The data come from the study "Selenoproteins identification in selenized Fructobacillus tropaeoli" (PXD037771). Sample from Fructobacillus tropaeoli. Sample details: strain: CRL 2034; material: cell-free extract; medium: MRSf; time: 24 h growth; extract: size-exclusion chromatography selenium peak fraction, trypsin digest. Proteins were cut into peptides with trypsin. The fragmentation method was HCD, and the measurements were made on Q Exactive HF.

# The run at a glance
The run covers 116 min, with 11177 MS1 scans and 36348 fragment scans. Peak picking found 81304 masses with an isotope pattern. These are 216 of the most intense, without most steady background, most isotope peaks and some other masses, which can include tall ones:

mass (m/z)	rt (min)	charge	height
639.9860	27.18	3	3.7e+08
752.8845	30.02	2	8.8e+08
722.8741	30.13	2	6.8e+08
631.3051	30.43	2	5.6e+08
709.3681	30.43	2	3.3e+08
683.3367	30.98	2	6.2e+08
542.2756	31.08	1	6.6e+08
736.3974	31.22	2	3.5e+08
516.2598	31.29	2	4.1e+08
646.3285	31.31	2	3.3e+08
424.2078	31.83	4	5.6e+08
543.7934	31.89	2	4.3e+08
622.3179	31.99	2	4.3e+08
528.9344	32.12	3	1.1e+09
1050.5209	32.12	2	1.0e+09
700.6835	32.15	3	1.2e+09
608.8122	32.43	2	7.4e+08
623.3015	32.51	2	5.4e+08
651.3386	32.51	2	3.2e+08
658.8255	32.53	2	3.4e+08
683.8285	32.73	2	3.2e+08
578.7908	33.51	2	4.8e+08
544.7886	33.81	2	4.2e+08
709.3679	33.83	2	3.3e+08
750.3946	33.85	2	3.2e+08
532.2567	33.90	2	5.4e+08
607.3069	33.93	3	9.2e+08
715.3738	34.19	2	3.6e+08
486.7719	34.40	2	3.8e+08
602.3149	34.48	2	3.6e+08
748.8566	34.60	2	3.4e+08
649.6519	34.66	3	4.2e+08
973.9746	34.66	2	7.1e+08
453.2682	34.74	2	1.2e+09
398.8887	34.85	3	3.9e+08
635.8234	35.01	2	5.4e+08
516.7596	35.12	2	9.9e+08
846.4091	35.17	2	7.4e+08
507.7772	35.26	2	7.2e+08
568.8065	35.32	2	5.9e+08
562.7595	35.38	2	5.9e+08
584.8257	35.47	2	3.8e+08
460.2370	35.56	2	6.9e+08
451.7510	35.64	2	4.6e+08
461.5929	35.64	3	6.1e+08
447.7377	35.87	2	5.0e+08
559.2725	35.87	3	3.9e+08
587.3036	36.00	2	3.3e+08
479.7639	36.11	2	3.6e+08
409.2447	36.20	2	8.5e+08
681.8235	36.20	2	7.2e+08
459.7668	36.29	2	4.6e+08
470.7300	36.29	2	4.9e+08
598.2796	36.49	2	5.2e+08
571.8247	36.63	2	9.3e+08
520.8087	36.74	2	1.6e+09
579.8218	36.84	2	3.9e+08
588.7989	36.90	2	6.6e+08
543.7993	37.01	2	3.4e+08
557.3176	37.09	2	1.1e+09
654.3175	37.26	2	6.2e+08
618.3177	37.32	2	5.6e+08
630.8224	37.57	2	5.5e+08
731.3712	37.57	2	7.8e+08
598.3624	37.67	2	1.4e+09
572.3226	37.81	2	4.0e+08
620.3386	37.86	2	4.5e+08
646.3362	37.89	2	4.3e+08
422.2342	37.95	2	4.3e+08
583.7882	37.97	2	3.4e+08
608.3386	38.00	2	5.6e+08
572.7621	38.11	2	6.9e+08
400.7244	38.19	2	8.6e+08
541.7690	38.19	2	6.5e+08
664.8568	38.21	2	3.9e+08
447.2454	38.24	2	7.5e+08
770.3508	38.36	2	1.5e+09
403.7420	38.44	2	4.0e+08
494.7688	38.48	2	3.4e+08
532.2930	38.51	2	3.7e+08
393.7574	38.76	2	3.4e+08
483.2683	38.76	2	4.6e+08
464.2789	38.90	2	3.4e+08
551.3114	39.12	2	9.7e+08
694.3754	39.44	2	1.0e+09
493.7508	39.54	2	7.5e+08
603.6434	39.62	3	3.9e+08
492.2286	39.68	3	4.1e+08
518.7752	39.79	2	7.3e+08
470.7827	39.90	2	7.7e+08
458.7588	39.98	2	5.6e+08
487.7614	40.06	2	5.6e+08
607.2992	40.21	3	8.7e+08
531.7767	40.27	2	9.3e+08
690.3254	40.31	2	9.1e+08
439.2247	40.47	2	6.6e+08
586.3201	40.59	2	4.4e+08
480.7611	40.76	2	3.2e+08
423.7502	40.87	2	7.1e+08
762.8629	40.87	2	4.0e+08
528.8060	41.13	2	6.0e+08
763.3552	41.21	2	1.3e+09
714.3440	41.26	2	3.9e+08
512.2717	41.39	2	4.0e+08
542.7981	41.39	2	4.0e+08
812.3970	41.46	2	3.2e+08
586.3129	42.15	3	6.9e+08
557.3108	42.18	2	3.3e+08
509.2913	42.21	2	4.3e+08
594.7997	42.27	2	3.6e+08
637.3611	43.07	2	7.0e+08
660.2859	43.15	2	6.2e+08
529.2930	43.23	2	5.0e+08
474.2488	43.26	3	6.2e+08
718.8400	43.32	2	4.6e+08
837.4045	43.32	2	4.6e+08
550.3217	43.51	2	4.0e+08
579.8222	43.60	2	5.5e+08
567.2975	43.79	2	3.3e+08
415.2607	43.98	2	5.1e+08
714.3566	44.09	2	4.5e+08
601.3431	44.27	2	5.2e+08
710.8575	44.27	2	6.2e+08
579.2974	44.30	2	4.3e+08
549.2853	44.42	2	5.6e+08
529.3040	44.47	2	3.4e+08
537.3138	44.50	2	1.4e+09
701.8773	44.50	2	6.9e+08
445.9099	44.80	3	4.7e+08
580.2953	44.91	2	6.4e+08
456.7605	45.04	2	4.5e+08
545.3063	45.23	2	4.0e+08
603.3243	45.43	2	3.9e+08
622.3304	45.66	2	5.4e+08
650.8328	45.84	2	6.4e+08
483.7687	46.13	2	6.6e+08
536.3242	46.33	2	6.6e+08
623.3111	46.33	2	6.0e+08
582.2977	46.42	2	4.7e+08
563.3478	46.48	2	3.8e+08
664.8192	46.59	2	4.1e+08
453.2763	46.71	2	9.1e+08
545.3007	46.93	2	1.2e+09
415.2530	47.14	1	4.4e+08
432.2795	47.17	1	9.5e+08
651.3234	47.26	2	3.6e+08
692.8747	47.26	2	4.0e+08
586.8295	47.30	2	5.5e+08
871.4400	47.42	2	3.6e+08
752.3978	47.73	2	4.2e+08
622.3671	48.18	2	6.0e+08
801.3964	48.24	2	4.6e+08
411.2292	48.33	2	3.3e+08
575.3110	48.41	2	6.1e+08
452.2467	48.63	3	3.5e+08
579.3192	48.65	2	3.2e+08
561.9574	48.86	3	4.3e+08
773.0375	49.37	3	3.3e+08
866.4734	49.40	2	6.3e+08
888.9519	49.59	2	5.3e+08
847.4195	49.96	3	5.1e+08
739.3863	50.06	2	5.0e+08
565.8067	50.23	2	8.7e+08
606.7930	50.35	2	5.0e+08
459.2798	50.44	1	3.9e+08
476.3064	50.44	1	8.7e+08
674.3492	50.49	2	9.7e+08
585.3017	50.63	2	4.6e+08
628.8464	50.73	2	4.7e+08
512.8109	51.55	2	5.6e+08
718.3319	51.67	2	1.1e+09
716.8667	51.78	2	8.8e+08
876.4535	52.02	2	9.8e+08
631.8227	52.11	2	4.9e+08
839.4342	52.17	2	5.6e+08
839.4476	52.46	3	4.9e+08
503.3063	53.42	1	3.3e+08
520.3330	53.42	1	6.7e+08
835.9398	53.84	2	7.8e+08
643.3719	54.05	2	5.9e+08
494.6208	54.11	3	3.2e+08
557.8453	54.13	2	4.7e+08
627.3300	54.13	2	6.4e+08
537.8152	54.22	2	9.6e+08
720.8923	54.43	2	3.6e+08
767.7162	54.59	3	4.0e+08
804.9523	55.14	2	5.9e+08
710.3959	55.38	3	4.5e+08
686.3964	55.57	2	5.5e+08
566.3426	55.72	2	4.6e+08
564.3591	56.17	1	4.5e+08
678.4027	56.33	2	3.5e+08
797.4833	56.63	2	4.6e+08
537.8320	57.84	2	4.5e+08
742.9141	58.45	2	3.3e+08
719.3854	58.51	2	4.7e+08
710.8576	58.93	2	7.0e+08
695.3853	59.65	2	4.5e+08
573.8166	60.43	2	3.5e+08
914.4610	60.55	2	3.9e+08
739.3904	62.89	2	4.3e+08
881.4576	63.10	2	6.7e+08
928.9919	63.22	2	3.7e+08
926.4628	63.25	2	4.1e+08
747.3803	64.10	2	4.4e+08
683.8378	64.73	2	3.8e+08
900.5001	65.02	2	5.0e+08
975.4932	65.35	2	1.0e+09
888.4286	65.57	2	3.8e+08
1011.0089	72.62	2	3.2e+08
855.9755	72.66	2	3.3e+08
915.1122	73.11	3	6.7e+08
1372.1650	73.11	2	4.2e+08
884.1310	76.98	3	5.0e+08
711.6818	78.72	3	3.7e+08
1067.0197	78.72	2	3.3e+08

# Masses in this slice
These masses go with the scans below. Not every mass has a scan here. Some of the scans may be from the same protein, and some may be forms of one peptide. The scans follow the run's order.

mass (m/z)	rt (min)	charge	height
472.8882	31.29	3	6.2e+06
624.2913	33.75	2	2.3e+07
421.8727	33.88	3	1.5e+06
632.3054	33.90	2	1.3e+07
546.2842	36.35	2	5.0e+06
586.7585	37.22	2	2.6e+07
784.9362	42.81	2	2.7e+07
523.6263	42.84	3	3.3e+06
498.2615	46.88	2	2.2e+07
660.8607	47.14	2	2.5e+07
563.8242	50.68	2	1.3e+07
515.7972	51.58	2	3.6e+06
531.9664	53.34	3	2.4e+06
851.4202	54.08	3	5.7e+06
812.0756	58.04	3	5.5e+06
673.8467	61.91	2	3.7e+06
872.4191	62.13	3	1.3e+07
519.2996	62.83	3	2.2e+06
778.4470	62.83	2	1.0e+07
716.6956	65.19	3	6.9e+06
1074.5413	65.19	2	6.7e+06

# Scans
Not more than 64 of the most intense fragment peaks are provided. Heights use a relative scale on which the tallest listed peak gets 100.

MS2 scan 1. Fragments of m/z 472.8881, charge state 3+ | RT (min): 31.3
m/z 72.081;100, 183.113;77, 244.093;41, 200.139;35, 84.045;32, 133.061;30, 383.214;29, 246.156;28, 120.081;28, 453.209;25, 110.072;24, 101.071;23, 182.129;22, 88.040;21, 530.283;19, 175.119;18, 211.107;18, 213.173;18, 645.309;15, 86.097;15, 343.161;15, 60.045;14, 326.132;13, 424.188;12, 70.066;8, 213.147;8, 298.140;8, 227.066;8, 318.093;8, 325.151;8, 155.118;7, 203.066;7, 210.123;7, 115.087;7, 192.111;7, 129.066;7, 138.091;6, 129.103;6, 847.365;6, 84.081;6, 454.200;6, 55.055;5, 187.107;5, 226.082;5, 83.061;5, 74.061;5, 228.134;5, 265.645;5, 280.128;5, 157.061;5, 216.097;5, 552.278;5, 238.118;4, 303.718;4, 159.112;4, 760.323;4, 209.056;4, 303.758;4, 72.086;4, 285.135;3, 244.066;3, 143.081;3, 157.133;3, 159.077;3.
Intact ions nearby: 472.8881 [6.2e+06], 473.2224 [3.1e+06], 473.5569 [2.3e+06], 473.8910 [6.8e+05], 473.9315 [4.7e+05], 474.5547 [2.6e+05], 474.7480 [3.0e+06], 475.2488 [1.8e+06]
Peak labels:
- 175.119: y1+ +R
- 246.156: y2+ +A
- 383.214: y3+ +H
- 192.111: y3++
- 530.283: y4+ +F
- 265.645: y4++
- 645.309: y5+ +D
- 847.365: y7+ +SD
- 424.188: y7++
- 228.134: b2+ +QV
- 343.161: b3+ +D
- 210.123: b2-H2O+
- 211.107: b2-NH3+
- 325.151: b3-H2O+
- 326.132: b3-NH3+
- 453.209: b4-H2O+
- 552.278: b5-H2O+
- 101.071: a1+
- 200.139: a2+
- 159.112: int VS-CO
- 187.107: int VS
- 203.066: int SD
- 216.097: int DQ-CO
- 244.093: int DQ
- 285.135: int FH
- 318.093: int SDD
- 60.045: S immonium
- 72.081: V immonium
- 84.045: Q-NH3 immonium
- 88.040: D immonium
- 110.072: H immonium
- 120.081: F immonium
Proposed sequence: QVDQVSDDFHAR, probability 99%
Source protein: tRNA pseudouridine synthase A (truA, A0A3F3H3M4)

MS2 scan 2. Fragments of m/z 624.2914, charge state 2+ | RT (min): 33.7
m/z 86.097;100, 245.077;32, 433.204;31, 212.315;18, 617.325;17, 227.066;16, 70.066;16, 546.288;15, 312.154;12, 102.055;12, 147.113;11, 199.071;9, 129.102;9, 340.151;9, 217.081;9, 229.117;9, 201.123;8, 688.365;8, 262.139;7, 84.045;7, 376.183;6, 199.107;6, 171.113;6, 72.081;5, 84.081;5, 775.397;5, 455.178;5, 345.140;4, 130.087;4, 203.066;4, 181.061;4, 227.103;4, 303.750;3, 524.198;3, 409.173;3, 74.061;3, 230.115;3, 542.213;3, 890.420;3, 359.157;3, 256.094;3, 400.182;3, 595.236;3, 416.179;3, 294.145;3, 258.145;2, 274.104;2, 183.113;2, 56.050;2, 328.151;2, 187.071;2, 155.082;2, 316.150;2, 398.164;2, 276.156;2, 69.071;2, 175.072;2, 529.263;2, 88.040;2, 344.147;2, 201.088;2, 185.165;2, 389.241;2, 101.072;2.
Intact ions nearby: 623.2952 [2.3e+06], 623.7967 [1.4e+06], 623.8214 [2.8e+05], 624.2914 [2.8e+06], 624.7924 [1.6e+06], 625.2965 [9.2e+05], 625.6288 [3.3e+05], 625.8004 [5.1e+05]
Peak labels:
- 147.113: y1+ +K
- 262.139: y2+ +D
- 376.183: y3+ +N
- 433.204: y4+ +G
- 546.288: y5+ +L
- 617.325: y6+ +A
- 688.365: y7+ +A
- 775.397: y8+ +S
- 890.420: y9+ +D
- 245.077: b2+ +ED
- 129.102: y1-H2O+
- 130.087: y1-NH3+
- 359.157: y3-NH3+
- 416.179: y4-NH3+
- 529.263: y5-NH3+
- 227.066: b2-H2O+
- 340.151: b3-H2O+
- 455.178: b4-H2O+
- 542.213: b5-H2O+
- 102.055: a1+
- 217.081: a2+
- 171.113: int LG
- 175.072: int DS-CO
- 201.123: int DI-CO
- 203.066: int DS
- 229.117: int DI
- 230.115: int SAA
- 256.094: int DSA-H2O
- 274.104: int DSA
- 316.150: int IDS
- 344.147: int DID
- 345.140: int DSAA
- 400.182: int LGND
- 84.045: E-H2O immonium
- 84.081: K-NH3 immonium
- 86.097: L/I immonium
- 88.040: D immonium
Proposed sequence: EDIDSAALGNDK, probability 99%
Source protein: Uncharacterized NAD(P)/FAD-binding protein YdhS (YdhS) (R53137_KAKDMLNK_00997, A0ABN9YTP5)

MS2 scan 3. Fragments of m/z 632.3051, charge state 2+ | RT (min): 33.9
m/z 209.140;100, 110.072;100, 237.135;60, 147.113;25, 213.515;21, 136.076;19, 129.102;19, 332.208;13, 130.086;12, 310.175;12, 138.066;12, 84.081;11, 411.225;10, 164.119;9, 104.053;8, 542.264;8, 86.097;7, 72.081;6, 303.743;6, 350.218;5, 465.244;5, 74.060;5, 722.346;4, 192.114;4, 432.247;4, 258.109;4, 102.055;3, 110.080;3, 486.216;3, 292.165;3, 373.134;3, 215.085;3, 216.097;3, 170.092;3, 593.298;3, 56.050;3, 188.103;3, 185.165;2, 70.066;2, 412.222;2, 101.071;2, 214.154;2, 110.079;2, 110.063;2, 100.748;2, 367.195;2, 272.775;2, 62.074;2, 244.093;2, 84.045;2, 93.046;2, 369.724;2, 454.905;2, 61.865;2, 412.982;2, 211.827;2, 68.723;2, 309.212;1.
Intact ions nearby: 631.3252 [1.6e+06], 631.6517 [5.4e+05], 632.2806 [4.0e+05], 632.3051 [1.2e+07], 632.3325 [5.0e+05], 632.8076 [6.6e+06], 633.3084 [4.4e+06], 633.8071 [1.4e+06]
Peak labels:
- 147.113: y1+ +K
- 310.175: y2+ +Y
- 411.225: y3+ +T
- 542.264: y4+ +M
- 237.135: b2+ +HV
- 350.218: b3+ +L
- 465.244: b4+ +D
- 593.298: b5+ +Q
- 722.346: b6+ +E
- 129.102: y1-H2O+
- 130.086: y1-NH3+
- 292.165: y2-H2O+
- 332.208: b3-H2O+
- 209.140: a2+
- 216.097: int DQ-CO
- 244.093: int DQ
- 258.109: int QE
- 373.134: int DQE
- 486.216: int LDQE
- 72.081: V immonium
- 74.060: T immonium
- 84.045: E-H2O immonium
- 84.081: K-NH3 immonium
- 86.097: L/I immonium
- 101.071: Q immonium
- 102.055: E immonium
- 104.053: M immonium
- 110.072: H immonium
- 136.076: Y immonium
Proposed sequence: HVLDQEMTYK, probability 99%
Source protein: Uncharacterized NAD(P)/FAD-binding protein YdhS (YdhS) (R53137_KAKDMLNK_00997, A0ABN9YTP5)

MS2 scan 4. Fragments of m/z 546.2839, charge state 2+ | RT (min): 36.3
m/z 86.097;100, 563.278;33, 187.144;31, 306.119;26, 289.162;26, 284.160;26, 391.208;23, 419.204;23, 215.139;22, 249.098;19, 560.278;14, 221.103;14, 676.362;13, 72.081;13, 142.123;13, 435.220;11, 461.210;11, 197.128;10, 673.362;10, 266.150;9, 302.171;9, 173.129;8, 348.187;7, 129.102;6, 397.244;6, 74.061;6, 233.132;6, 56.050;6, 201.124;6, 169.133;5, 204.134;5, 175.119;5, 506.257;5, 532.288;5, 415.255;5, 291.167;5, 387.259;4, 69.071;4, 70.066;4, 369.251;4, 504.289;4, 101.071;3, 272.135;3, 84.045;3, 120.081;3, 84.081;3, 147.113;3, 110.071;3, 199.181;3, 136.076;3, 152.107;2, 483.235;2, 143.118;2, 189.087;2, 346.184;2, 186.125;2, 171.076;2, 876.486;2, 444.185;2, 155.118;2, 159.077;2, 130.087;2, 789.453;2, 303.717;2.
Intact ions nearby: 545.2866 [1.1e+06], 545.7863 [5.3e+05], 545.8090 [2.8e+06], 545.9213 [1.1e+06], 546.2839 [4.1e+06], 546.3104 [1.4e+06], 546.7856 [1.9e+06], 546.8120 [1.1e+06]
Peak labels:
- 175.119: y1+ +R
- 289.162: y2+ +N
- 461.210: y4+ +GD
- 560.278: y5+ +V
- 673.362: y6+ +I
- 249.098: b2+ +(-17.03)-QH
- 306.119: b3+ +G
- 419.204: b4+ +L
- 532.288: b5+ +I
- 272.135: y2-NH3+
- 444.185: y4-NH3+
- 84.045: a1+
- 221.103: a2+
- 391.208: a4+
- 72.081: V immonium
- 86.097: L/I immonium
- 101.071: Q immonium
- 110.071: H immonium
Proposed sequence: (-17.03)-QHGLIVGDNR, probability 99%
Source protein: Uncharacterized NAD(P)/FAD-binding protein YdhS (YdhS) (R53137_KAKDMLNK_00997, A0ABN9YTP5)
Probably mixed in: ITSLIGASGSGK (2+, m/z 545.81): y1+ 147.113, y2+ 204.134, b2+ 215.139, y3+ 291.167, b3+ 302.171, y4+ 348.187, b4+ 415.255, y5+ 435.220, y6+ 506.257, y7+ 563.278, y8+ 676.362

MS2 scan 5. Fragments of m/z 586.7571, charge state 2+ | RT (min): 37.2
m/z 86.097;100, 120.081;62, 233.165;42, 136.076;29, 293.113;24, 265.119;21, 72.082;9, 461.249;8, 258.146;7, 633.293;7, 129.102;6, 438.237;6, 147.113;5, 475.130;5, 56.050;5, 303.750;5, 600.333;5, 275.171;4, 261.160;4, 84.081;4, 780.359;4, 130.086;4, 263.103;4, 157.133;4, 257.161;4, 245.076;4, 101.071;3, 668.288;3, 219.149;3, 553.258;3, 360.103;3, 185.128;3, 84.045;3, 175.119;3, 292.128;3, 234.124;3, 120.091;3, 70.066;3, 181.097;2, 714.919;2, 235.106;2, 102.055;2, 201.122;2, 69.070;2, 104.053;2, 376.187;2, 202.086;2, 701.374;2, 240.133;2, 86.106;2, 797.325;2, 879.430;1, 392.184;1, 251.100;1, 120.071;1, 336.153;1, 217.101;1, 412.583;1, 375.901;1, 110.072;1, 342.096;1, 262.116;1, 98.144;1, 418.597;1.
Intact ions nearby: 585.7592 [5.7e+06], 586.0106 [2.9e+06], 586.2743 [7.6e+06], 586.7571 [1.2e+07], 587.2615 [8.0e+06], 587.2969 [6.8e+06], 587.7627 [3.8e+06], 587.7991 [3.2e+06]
Peak labels:
- 147.113: y1+ +K
- 275.171: y2+ +Q
- 438.237: y3+ +Y
- 553.258: y4+ +D
- 668.288: y5+ +D
- 797.325: y6+ +E
- 261.160: b2+ +LF
- 376.187: b3+ +D
- 129.102: y1-H2O+
- 130.086: y1-NH3+
- 257.161: y2-H2O+
- 258.146: y2-NH3+
- 233.165: a2+
- 235.106: int FD-CO
- 245.076: int DE
- 263.103: int FD
- 292.128: int YQ
- 360.103: int DED
- 475.130: int DEDD
- 84.045: E-H2O immonium
- 84.081: K-NH3 immonium
- 86.097: L/I immonium
- 101.071: Q immonium
- 102.055: E immonium
- 120.081: F immonium
- 136.076: Y immonium
Proposed sequence: LFDEDDYQK, probability 99%
Source protein: Uncharacterized NAD(P)/FAD-binding protein YdhS (YdhS) (R53137_KAKDMLNK_00997, A0ABN9YTP5)

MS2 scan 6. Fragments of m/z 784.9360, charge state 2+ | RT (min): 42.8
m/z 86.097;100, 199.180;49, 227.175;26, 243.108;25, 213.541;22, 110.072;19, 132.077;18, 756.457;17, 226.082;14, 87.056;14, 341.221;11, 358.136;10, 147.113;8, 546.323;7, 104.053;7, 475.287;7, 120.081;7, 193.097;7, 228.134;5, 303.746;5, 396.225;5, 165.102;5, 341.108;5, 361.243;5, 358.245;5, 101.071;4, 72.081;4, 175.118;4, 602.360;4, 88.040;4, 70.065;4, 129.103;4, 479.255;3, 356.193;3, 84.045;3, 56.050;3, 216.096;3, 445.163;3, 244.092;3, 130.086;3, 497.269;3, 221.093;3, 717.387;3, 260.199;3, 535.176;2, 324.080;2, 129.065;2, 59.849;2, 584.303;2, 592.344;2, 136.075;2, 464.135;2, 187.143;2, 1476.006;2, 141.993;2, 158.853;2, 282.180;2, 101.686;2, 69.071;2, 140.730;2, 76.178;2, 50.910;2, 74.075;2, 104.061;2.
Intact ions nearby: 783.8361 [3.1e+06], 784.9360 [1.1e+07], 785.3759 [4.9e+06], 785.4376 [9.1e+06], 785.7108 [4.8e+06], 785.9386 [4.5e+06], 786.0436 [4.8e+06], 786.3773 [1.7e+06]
Peak labels:
- 147.113: y1+ +K
- 260.199: y2+ +I
- 361.243: y3+ +T
- 475.287: y4+ +N
- 546.323: y5+ +A
- 756.457: y7+ +PL
- 227.175: b2+ +II
- 341.221: b3+ +N
- 584.303: b5+ +QD
- 129.103: y1-H2O+
- 130.086: y1-NH3+
- 199.180: a2+
- 216.096: int NT
- 228.134: int IN
- 243.108: int NQ
- 244.092: int QD
- 282.180: int APL
- 356.193: int INQ
- 358.136: int NQD
- 396.225: int PLAN
- 497.269: int PLANT
- 70.065: P immonium
- 84.045: Q-NH3 immonium
- 86.097: L/I immonium
- 87.056: N immonium
- 88.040: D immonium
- 101.071: Q immonium
Proposed sequence: IINQDGTAPLANTIK, probability 99%
Source protein: Uncharacterized NAD(P)/FAD-binding protein YdhS (YdhS) (R53137_KAKDMLNK_00997, A0ABN9YTP5)

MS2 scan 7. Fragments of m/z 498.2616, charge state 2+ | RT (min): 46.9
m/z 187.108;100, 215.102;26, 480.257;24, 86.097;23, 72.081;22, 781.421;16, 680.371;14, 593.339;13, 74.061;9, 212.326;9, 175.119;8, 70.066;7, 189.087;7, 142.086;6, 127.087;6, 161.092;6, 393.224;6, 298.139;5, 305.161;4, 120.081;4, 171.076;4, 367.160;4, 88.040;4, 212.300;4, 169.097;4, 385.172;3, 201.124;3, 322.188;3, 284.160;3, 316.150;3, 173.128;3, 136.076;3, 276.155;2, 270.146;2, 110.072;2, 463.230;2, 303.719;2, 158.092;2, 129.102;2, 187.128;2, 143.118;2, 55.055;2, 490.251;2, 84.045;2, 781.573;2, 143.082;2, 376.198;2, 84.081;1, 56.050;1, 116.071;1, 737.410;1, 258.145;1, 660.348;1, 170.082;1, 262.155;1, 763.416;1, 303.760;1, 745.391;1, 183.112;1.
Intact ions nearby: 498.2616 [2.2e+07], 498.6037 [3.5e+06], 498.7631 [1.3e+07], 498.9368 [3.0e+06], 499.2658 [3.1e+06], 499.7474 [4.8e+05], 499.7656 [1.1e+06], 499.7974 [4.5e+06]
Peak labels:
- 175.119: y1+ +R
- 322.188: y2+ +F
- 393.224: y3+ +A
- 480.257: y4+ +S
- 593.339: y5+ +L
- 680.371: y6+ +S
- 781.421: y7+ +T
- 215.102: b2+ +DV
- 316.150: b3+ +T
- 158.092: y1-NH3+
- 305.161: y2-NH3+
- 376.198: y3-NH3+
- 463.230: y4-NH3+
- 763.416: y7-H2O+
- 298.139: b3-H2O+
- 385.172: b4-H2O+
- 88.040: a1+
- 187.108: a2+
- 161.092: int TS-CO
- 171.076: int TS-H2O
- 173.128: int VT-CO
- 183.112: int VT-H2O
- 189.087: int TS
- 201.124: int VT
- 72.081: V immonium
- 74.061: T immonium
- 86.097: L/I immonium
- 120.081: F immonium
Proposed sequence: DVTSLSAFR, probability 99%
Source protein: Uncharacterized NAD(P)/FAD-binding protein YdhS (YdhS) (R53137_KAKDMLNK_00997, A0ABN9YTP5)

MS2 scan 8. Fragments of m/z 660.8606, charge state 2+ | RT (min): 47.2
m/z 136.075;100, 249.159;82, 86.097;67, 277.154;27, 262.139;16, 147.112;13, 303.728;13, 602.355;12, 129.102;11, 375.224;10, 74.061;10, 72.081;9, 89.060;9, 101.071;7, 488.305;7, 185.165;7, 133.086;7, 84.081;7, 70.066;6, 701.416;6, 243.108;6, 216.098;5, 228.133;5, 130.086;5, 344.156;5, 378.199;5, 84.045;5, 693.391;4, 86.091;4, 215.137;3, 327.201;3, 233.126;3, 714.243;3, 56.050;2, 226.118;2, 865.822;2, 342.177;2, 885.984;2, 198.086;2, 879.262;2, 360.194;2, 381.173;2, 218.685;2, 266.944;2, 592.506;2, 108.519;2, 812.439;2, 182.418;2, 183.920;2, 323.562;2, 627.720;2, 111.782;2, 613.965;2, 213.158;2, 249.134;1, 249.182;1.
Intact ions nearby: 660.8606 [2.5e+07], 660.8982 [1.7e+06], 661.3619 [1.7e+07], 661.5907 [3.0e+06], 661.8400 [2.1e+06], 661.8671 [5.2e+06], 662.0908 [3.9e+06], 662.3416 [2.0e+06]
Peak labels:
- 147.112: y1+ +K
- 262.139: y2+ +D
- 375.224: y3+ +L
- 488.305: y4+ +L
- 602.355: y5+ +N
- 701.416: y6+ +V
- 277.154: b2+ +YL
- 378.199: b3+ +T
- 129.102: y1-H2O+
- 130.086: y1-NH3+
- 812.439: y7-NH3+
- 360.194: b3-H2O+
- 249.159: a2+
- 198.086: int TN-H2O
- 215.137: int LT
- 216.098: int TN
- 228.133: int QV
- 243.108: int NQ
- 327.201: int VNL
- 342.177: int NQV
- 344.156: int TNQ
- 72.081: V immonium
- 74.061: T immonium
- 84.045: Q-NH3 immonium
- 84.081: K-NH3 immonium
- 86.097: L/I immonium
- 101.071: Q immonium
- 136.075: Y immonium
Proposed sequence: YLTNQVNLLDK, probability 99%
Source protein: Uncharacterized NAD(P)/FAD-binding protein YdhS (YdhS) (R53137_KAKDMLNK_00997, A0ABN9YTP5)

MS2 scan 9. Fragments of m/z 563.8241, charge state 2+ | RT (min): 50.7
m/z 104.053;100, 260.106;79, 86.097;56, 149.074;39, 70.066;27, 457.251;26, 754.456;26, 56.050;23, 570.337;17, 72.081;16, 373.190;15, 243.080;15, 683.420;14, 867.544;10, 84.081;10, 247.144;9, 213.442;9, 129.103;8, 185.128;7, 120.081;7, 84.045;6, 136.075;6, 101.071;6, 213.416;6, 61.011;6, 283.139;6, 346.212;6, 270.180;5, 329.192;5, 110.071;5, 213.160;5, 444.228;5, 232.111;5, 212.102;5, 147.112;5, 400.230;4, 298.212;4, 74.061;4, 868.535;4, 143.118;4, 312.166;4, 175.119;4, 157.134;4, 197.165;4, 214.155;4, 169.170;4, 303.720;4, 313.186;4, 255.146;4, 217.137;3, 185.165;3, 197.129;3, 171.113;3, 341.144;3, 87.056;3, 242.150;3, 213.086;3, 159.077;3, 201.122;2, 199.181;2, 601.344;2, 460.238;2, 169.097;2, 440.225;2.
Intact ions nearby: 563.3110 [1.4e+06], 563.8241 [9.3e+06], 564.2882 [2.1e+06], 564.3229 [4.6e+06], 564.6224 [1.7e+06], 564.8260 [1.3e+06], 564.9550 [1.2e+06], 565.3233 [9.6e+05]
Peak labels:
- 175.119: y1+ +R
- 329.192: y3+ +GP
- 400.230: y4+ +A
- 457.251: y5+ +G
- 570.337: y6+ +I
- 683.420: y7+ +L
- 754.456: y8+ +A
- 867.544: y9+ +I
- 260.106: b2+ +MQ
- 373.190: b3+ +I
- 444.228: b4+ +A
- 255.146: y2-NH3+
- 312.166: y3-NH3+
- 440.225: y5-NH3+
- 243.080: b2-NH3+
- 232.111: a2+
- 143.118: int IG-CO
- 157.134: int IA-CO
- 171.113: int IG
- 185.128: int IA
- 214.155: int QI-CO
- 242.150: int QI
- 283.139: int GAGP
- 298.212: int IAL
- 313.186: int QIA
- 70.066: P immonium
- 84.045: Q-NH3 immonium
- 86.097: L/I immonium
- 101.071: Q immonium
- 104.053: M immonium
Proposed sequence: MQIALIGAGPR, probability 99%
Source protein: Uncharacterized NAD(P)/FAD-binding protein YdhS (YdhS) (R53137_KAKDMLNK_00997, A0ABN9YTP5)

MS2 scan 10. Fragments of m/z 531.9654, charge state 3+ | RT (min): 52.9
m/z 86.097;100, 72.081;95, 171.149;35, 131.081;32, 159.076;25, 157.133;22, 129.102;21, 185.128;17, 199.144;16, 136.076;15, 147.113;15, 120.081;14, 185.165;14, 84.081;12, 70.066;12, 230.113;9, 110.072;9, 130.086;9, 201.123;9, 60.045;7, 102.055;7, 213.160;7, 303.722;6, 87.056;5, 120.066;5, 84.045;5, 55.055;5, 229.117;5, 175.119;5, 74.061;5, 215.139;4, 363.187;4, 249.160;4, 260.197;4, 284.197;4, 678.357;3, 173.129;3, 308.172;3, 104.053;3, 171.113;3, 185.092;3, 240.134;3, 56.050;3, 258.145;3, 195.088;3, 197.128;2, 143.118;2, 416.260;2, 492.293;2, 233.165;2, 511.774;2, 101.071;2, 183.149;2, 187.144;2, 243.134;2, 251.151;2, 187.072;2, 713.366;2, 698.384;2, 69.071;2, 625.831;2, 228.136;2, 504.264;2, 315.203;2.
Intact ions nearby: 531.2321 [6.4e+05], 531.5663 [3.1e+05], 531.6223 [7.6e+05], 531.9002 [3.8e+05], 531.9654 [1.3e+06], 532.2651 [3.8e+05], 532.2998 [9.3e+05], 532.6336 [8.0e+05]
Peak labels:
- 147.113: y1+ +K
- 74.061: y1++
- 363.187: y3+ +SE
- 698.384: y13++
- 199.144: b2+ +VV
- 129.102: y1-H2O+
- 130.086: y1-NH3+
- 258.145: y2-H2O+
- 171.149: a2+
- 143.118: int LG-CO
- 157.133: int LA-CO
- 159.076: int DA-CO
- 171.113: int LG
- 173.129: int LS-CO
- 185.128: int LA
- 185.165: int VL-CO
- 187.072: int DA
- 195.088: int GH
- 201.123: int LS
- 213.160: int VL
- 215.139: int EL-CO
- 229.117: int LD
- 243.134: int EL
- 251.151: int HL
- 284.197: int VLA
- 308.172: int LGH
- 60.045: S immonium
- 72.081: V immonium
- 84.045: E-H2O immonium
- 84.081: K-NH3 immonium
- 86.097: L/I immonium
- 102.055: E immonium
- 110.072: H immonium
Proposed sequence: VVLALGHLDAELSEK, probability 60% or other, probability 40%
Source protein: Uncharacterized NAD(P)/FAD-binding protein YdhS (YdhS) (R53137_KAKDMLNK_00997, A0ABN9YTP5), if the peptide is right

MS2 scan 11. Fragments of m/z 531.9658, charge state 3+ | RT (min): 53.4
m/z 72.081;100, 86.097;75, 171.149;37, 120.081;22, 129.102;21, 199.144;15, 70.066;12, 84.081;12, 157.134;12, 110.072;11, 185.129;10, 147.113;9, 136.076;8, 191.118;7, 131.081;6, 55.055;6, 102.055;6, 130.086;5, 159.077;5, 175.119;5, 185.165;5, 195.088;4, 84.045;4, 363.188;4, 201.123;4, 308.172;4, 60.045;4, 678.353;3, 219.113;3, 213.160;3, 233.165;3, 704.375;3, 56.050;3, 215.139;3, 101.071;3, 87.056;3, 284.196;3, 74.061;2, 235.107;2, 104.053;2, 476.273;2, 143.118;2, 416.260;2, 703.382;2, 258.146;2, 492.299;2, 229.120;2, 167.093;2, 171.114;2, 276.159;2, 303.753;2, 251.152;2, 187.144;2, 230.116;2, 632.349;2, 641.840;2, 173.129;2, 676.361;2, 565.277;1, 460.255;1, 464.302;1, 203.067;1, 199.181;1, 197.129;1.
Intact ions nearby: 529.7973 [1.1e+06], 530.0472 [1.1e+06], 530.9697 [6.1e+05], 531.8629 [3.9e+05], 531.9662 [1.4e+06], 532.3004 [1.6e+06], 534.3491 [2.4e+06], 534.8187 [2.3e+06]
Peak labels:
- 147.113: y1+ +K
- 74.061: y1++
- 276.159: y2+ +E
- 363.188: y3+ +S
- 476.273: y4+ +L
- 676.361: y6+ +AE
- 641.840: y12++
- 199.144: b2+ +VV
- 129.102: y1-H2O+
- 130.086: y1-NH3+
- 258.146: y2-H2O+
- 171.149: a2+
- 143.118: int LG-CO
- 157.134: int LA-CO
- 167.093: int GH-CO
- 171.114: int LG
- 173.129: int LS-CO
- 185.129: int LA
- 185.165: int VL-CO
- 195.088: int GH
- 201.123: int LS
- 213.160: int VL
- 229.120: int LD
- 251.152: int HL
- 284.196: int VLA
- 308.172: int LGH
- 60.045: S immonium
- 72.081: V immonium
- 84.045: E-H2O immonium
- 84.081: K-NH3 immonium
- 86.097: L/I immonium
- 102.055: E immonium
- 110.072: H immonium
Proposed sequence: VVLALGHLDAELSEK, probability 99%
Source protein: Uncharacterized NAD(P)/FAD-binding protein YdhS (YdhS) (R53137_KAKDMLNK_00997, A0ABN9YTP5)

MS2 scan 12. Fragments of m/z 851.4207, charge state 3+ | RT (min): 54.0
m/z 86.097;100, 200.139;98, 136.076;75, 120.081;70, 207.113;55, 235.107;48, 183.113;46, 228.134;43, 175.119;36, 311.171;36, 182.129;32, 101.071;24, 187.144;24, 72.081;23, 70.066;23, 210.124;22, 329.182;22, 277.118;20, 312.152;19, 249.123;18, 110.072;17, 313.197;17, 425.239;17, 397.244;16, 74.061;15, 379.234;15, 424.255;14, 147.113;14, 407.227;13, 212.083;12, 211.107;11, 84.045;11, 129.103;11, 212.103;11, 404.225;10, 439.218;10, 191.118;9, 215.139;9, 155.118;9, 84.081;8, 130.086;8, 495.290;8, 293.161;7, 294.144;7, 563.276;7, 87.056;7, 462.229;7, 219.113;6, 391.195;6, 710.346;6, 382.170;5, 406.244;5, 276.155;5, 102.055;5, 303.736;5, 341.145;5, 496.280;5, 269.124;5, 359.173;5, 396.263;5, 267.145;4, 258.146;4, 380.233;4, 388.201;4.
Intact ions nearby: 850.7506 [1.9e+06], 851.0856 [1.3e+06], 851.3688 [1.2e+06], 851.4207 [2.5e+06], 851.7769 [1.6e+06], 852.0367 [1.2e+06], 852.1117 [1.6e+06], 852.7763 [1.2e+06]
Peak labels:
- 175.119: y1+ +R
- 391.195: y3+ +TD
- 462.229: y4+ +A
- 563.276: y5+ +T
- 710.346: y6+ +F
- 228.134: b2+ +QV
- 329.182: b3+ +T
- 210.124: b2-H2O+
- 211.107: b2-NH3+
- 311.171: b3-H2O+
- 312.152: b3-NH3+
- 424.255: b4-H2O+
- 425.239: b4-NH3+
- 495.290: b5-H2O+
- 496.280: b5-NH3+
- 101.071: a1+
- 200.139: a2+
- 187.144: int TI-CO
- 207.113: int FS-CO
- 212.103: int PN
- 215.139: int TI
- 235.107: int FS
- 249.123: int FT
- 258.146: int SVA
- 269.124: int GPN
- 359.173: int PNF
- 70.066: P immonium
- 72.081: V immonium
- 74.061: T immonium
- 84.045: Q-NH3 immonium
- 86.097: L/I immonium
- 87.056: N immonium
- 110.072: H immonium
- 120.081: F immonium
Proposed sequence: QVTIAGPNFSVAHDQQFFTATDR via the M+2 peak, probability 90%
Source protein: Uncharacterized NAD(P)/FAD-binding protein YdhS (YdhS) (R53137_KAKDMLNK_00997, A0ABN9YTP5)

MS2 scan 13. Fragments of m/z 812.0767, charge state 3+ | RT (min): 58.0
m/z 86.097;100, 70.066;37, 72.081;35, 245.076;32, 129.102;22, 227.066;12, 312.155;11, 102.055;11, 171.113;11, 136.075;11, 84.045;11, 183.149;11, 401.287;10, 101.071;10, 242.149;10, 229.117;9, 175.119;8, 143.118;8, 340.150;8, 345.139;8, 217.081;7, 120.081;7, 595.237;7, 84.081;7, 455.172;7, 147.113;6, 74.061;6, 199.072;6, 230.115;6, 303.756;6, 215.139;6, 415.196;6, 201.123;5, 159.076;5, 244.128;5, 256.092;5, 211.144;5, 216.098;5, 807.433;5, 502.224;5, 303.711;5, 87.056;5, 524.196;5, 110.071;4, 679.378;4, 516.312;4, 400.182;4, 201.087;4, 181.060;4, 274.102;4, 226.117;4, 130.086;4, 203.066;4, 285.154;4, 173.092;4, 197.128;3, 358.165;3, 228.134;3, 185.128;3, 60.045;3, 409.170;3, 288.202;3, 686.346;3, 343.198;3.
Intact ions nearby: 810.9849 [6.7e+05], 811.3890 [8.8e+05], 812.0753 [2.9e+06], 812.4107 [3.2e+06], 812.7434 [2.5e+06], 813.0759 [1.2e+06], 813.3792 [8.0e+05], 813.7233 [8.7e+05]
Peak labels:
- 175.119: y1+ +R
- 288.202: y2+ +L
- 401.287: y3+ +I
- 516.312: y4+ +D
- 679.378: y5+ +Y
- 807.433: y7+ +GA
- 245.076: b2+ +ED
- 358.165: b3+ +I
- 227.066: b2-H2O+
- 340.150: b3-H2O+
- 455.172: b4-H2O+
- 102.055: a1+
- 217.081: a2+
- 143.118: int LG-CO
- 159.076: int SA
- 171.113: int LG
- 183.149: int PL-CO
- 185.128: int AL
- 197.128: int LT-H2O
- 201.123: int DI-CO
- 203.066: int DS
- 211.144: int PL
- 215.139: int LT
- 229.117: int DI
- 230.115: int SAA
- 242.149: int ALG
- 244.128: int DK
- 256.092: int DSA-H2O
- 274.102: int DSA
- 285.154: int LGN
- 343.198: int SAAL
- 345.139: int DSAA
- 400.182: int LGND
- 415.196: int GNDK
- 60.045: S immonium
- 70.066: P immonium
- 74.061: T immonium
- 84.045: E-H2O immonium
- 84.081: K-NH3 immonium
- 86.097: L/I immonium
- 87.056: N immonium
- 136.075: Y immonium
Proposed sequence: EDIDSAALGNDKSPLTGAYDILR, probability 90%
Source protein: Uncharacterized NAD(P)/FAD-binding protein YdhS (YdhS) (R53137_KAKDMLNK_00997, A0ABN9YTP5)

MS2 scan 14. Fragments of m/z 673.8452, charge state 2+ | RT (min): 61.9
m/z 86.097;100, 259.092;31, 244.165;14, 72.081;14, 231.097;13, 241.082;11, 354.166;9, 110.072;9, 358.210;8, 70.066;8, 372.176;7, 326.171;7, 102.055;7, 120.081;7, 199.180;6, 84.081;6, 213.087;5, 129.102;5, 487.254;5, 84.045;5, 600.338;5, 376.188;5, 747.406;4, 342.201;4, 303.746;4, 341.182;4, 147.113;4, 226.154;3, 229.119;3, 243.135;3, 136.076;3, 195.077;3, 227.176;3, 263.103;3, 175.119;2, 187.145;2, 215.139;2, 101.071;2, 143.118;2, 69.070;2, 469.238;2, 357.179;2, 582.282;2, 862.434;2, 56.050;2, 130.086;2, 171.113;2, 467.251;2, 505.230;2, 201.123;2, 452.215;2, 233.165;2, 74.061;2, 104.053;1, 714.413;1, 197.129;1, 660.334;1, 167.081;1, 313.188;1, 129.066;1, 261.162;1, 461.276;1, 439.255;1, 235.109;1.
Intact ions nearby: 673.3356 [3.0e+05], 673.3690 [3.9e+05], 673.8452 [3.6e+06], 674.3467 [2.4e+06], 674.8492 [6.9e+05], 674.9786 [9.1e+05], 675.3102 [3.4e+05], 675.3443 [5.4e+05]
Peak labels:
- 147.113: y1+ +K
- 244.165: y2+ +P
- 358.210: y3+ +N
- 487.254: y4+ +E
- 600.338: y5+ +L
- 747.406: y6+ +F
- 862.434: y7+ +D
- 259.092: b2+ +EE
- 372.176: b3+ +I
- 129.102: y1-H2O+
- 130.086: y1-NH3+
- 226.154: y2-H2O+
- 341.182: y3-NH3+
- 469.238: y4-H2O+
- 241.082: b2-H2O+
- 354.166: b3-H2O+
- 467.251: b4-H2O+
- 582.282: b5-H2O+
- 102.055: a1+
- 231.097: a2+
- 199.180: int IL-CO
- 201.123: int LD-CO
- 215.139: int EI-CO
- 227.176: int IL
- 229.119: int LD
- 233.165: int FL-CO
- 235.109: int DF-CO
- 243.135: int EI
- 261.162: int FL
- 263.103: int DF
- 342.201: int ILD
- 357.179: int LEN
- 376.188: int LDF
- 505.230: int DFLE
- 70.066: P immonium
- 84.045: E-H2O immonium
- 84.081: K-NH3 immonium
- 86.097: L/I immonium
- 120.081: F immonium
Proposed sequence: EEILDFLENPK, probability 99%
Source protein: Uncharacterized NAD(P)/FAD-binding protein YdhS (YdhS) (R53137_KAKDMLNK_00997, A0ABN9YTP5)

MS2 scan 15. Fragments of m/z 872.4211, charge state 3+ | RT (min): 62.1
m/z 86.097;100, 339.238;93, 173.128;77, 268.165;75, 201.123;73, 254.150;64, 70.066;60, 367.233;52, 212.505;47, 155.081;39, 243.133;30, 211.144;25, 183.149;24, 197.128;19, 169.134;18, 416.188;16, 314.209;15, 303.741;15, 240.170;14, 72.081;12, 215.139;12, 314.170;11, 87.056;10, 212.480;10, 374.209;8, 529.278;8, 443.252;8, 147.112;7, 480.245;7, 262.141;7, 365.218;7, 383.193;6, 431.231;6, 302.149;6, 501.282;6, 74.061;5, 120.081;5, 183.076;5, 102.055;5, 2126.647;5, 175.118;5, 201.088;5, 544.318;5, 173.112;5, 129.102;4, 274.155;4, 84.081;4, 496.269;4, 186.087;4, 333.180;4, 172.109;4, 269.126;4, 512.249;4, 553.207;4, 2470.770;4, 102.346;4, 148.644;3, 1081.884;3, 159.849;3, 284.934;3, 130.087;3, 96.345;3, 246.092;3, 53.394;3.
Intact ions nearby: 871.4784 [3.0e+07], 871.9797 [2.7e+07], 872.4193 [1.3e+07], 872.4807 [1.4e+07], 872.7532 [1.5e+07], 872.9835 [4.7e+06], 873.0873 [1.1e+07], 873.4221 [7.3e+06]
Peak labels:
- 147.112: y1+ +K
- 74.061: y1++
- 262.141: y2+ +D
- 333.180: y3+ +A
- 480.245: y4+ +F
- 201.123: b2+ +SL
- 314.209: b3+ +L
- 443.252: b4+ +E
- 129.102: y1-H2O+
- 130.087: y1-NH3+
- 496.269: b5-H2O+
- 173.128: a2+
- 269.126: int NPG
- 302.149: int PGF
- 314.170: int LEA
- 529.278: int PGFNI
- 70.066: P immonium
- 84.081: K-NH3 immonium
- 86.097: L/I immonium
- 87.056: N immonium
- 102.055: E immonium
- 120.081: F immonium
Proposed sequence: SLLEANPGFNITTTDYNHFFADK, probability 90%
Source protein: Uncharacterized NAD(P)/FAD-binding protein YdhS (YdhS) (R53137_KAKDMLNK_00997, A0ABN9YTP5)

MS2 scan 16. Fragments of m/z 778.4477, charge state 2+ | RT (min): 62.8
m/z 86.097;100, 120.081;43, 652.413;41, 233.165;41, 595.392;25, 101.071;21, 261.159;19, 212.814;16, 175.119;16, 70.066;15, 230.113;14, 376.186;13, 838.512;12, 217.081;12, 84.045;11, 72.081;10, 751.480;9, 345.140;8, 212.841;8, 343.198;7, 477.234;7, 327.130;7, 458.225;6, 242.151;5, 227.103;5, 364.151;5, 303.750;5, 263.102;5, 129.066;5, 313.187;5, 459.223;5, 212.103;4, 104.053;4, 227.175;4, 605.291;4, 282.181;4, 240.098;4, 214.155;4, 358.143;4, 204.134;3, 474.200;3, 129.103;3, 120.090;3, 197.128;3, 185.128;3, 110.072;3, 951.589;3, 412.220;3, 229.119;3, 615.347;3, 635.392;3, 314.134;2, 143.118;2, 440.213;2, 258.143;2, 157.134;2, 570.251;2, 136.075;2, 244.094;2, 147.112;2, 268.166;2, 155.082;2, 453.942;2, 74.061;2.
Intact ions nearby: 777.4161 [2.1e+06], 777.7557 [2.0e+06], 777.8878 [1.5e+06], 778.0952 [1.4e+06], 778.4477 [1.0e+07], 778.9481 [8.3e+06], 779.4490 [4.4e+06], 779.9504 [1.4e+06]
Peak labels:
- 175.119: y1+ +R
- 595.392: y5+
- 652.413: y6+ +G
- 751.480: y7+ +V
- 838.512: y8+ +S
- 951.589: y9+ +L
- 261.159: b2+ +LF
- 376.186: b3+ +D
- 477.234: b4+ +T
- 605.291: b5+ +Q
- 635.392: y6-NH3+
- 459.223: b4-H2O+
- 233.165: a2+
- 155.082: int GP
- 212.103: int TQ-H2O
- 214.155: int QL-CO
- 217.081: int DT
- 227.175: int LI
- 230.113: int TQ
- 242.151: int QL
- 263.102: int FD
- 327.130: int DTQ-H2O
- 343.198: int TQL
- 345.140: int DTQ
- 364.151: int FDT
- 458.225: int DTQL
- 70.066: P immonium
- 72.081: V immonium
- 74.061: T immonium
- 84.045: Q-NH3 immonium
- 86.097: L/I immonium
- 101.071: Q immonium
- 120.081: F immonium
Proposed sequence: LFDTQLSVGPPLIR, probability 99%
Source protein: Uncharacterized NAD(P)/FAD-binding protein YdhS (YdhS) (R53137_KAKDMLNK_00997, A0ABN9YTP5)

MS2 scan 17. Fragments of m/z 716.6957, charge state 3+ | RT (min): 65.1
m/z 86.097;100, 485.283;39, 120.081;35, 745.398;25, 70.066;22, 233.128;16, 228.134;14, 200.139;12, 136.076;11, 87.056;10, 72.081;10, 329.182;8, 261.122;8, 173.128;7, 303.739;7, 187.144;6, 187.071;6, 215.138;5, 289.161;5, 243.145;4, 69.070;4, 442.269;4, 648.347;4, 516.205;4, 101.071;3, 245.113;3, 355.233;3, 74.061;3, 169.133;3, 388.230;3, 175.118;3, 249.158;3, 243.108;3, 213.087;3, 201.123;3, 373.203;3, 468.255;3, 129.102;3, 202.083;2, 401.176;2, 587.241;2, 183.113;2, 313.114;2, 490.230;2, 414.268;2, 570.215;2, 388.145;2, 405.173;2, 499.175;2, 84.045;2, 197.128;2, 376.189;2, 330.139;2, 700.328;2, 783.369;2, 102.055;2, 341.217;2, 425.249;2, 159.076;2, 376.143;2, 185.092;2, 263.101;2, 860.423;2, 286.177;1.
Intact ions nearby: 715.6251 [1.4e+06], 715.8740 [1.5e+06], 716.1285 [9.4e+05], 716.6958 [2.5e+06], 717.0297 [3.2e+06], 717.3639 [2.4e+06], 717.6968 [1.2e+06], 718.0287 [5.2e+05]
Peak labels:
- 175.118: y1+ +R
- 289.161: y3+ +GG
- 388.230: y4+ +V
- 485.283: y5+ +P
- 243.145: y5++
- 648.347: y6+ +Y
- 745.398: y7+ +P
- 373.203: y7++
- 860.423: y8+ +D
- 187.071: b2+ +AD
- 388.145: b4+ +SN
- 516.205: b5+ +Q
- 587.241: b6+ +A
- 700.328: b7+ +L
- 468.255: y5-NH3+
- 499.175: b5-NH3+
- 570.215: b6-NH3+
- 783.369: b8-H2O+
- 159.076: a2+
- 169.133: int PV-CO
- 185.092: int DP-CO
- 187.144: int LT-CO
- 197.128: int PV
- 200.139: int IN-CO
- 202.083: int SN
- 213.087: int DP
- 215.138: int LT
- 228.134: int IN
- 233.128: int PY-CO
- 243.108: int NQ
- 261.122: int PY
- 263.101: int FD
- 286.177: int ALT
- 329.182: int TIN
- 330.139: int SNQ
- 341.217: int INI
- 376.189: int IFD
- 401.176: int SNQA
- 490.230: int NIFD
- 70.066: P immonium
- 72.081: V immonium
- 74.061: T immonium
- 84.045: Q-NH3 immonium
- 86.097: L/I immonium
- 87.056: N immonium
- 101.071: Q immonium
- 120.081: F immonium
- 136.076: Y immonium
Proposed sequence: ADSNQALTINIFDPYPVGGR, probability 99%
Source protein: Uncharacterized NAD(P)/FAD-binding protein YdhS (YdhS) (R53137_KAKDMLNK_00997, A0ABN9YTP5)

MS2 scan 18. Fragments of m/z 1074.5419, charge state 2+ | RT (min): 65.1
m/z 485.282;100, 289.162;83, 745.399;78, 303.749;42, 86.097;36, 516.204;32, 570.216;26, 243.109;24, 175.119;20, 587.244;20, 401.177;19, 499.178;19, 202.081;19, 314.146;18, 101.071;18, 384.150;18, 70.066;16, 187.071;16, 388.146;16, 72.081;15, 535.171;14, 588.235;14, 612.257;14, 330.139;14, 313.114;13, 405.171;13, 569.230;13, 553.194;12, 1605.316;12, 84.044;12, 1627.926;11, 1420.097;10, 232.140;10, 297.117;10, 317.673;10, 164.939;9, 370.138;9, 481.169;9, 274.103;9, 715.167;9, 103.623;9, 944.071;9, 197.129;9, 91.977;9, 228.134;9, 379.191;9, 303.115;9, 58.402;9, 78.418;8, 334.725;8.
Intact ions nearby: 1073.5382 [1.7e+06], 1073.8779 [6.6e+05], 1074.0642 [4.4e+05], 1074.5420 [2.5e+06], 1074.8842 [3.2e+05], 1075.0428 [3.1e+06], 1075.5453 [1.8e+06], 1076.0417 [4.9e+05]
The same neutral mass as scan 17, in a different charge state and at about the same time. Recurring here: scan 17's b2+, b4+, b5+, b6+, y1+, y3+, y5+ and y7+.
Peak labels:
- 175.119: y1+ +R
- 232.140: y2+ +G
- 289.162: y3+ +G
- 485.282: y5+ +PV
- 745.399: y7+ +PY
- 187.071: b2+ +AD
- 274.103: b3+ +S
- 388.146: b4+ +N
- 516.204: b5+ +Q
- 587.244: b6+ +A
- 370.138: b4-H2O+
- 499.178: b5-NH3+
- 569.230: b6-H2O+
- 570.216: b6-NH3+
- 197.129: int PV
- 202.081: int SN
- 228.134: int IN
- 243.109: int NQ
- 314.146: int NQA
- 330.139: int SNQ
- 401.177: int SNQA
- 70.066: P immonium
- 72.081: V immonium
- 84.044: Q-NH3 immonium
- 86.097: L/I immonium
- 101.071: Q immonium
Proposed sequence: ADSNQALTINIFDPYPVGGR, probability 99%
Source protein: Uncharacterized NAD(P)/FAD-binding protein YdhS (YdhS) (R53137_KAKDMLNK_00997, A0ABN9YTP5)

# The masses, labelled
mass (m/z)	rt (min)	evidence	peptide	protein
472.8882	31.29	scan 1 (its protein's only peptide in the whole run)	QVDQVSDDFHAR	truA (rests on one peptide)
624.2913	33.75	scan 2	EDIDSAALGNDK	Uncharacterized NAD(P)/FAD-binding protein YdhS (YdhS) (A0ABN9YTP5)
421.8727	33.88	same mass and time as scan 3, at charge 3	HVLDQEMTYK	Uncharacterized NAD(P)/FAD-binding protein YdhS (YdhS) (A0ABN9YTP5)
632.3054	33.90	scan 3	HVLDQEMTYK	Uncharacterized NAD(P)/FAD-binding protein YdhS (YdhS) (A0ABN9YTP5)
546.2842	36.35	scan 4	(-17.03)-QHGLIVGDNR	Uncharacterized NAD(P)/FAD-binding protein YdhS (YdhS) (A0ABN9YTP5)
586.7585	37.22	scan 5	LFDEDDYQK	Uncharacterized NAD(P)/FAD-binding protein YdhS (YdhS) (A0ABN9YTP5)
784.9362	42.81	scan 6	IINQDGTAPLANTIK	Uncharacterized NAD(P)/FAD-binding protein YdhS (YdhS) (A0ABN9YTP5)
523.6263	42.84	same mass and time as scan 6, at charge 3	IINQDGTAPLANTIK	Uncharacterized NAD(P)/FAD-binding protein YdhS (YdhS) (A0ABN9YTP5)
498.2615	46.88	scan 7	DVTSLSAFR	Uncharacterized NAD(P)/FAD-binding protein YdhS (YdhS) (A0ABN9YTP5)
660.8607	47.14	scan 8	YLTNQVNLLDK	Uncharacterized NAD(P)/FAD-binding protein YdhS (YdhS) (A0ABN9YTP5)
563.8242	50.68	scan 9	MQIALIGAGPR	Uncharacterized NAD(P)/FAD-binding protein YdhS (YdhS) (A0ABN9YTP5)
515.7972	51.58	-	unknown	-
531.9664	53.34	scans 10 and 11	VVLALGHLDAELSEK	Uncharacterized NAD(P)/FAD-binding protein YdhS (YdhS) (A0ABN9YTP5)
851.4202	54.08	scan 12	QVTIAGPNFSVAHDQQFFTATDR via the M+2 peak	Uncharacterized NAD(P)/FAD-binding protein YdhS (YdhS) (A0ABN9YTP5)
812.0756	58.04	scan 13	EDIDSAALGNDKSPLTGAYDILR	Uncharacterized NAD(P)/FAD-binding protein YdhS (YdhS) (A0ABN9YTP5)
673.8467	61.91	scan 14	EEILDFLENPK	Uncharacterized NAD(P)/FAD-binding protein YdhS (YdhS) (A0ABN9YTP5)
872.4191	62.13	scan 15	SLLEANPGFNITTTDYNHFFADK	Uncharacterized NAD(P)/FAD-binding protein YdhS (YdhS) (A0ABN9YTP5)
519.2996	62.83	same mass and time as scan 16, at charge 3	LFDTQLSVGPPLIR	Uncharacterized NAD(P)/FAD-binding protein YdhS (YdhS) (A0ABN9YTP5)
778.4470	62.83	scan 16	LFDTQLSVGPPLIR	Uncharacterized NAD(P)/FAD-binding protein YdhS (YdhS) (A0ABN9YTP5)
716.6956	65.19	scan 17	ADSNQALTINIFDPYPVGGR	Uncharacterized NAD(P)/FAD-binding protein YdhS (YdhS) (A0ABN9YTP5)
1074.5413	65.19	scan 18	ADSNQALTINIFDPYPVGGR	Uncharacterized NAD(P)/FAD-binding protein YdhS (YdhS) (A0ABN9YTP5)

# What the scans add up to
- Scans 2, 3, 4, 5, 6, 7, 8, 9, 11, 12, 13, 14, 15, 16, 17 and 18: 15 peptides of Uncharacterized NAD(P)/FAD-binding protein YdhS (YdhS) (R53137_KAKDMLNK_00997, A0ABN9YTP5). These scans cover residues 1-11, 23-42, 154-191, 321-341, 348-358, 386-394, 403-425, 439-447, 454-467, 479-501 and 534-558 of its 617 residues. Scan 10 may belong here too.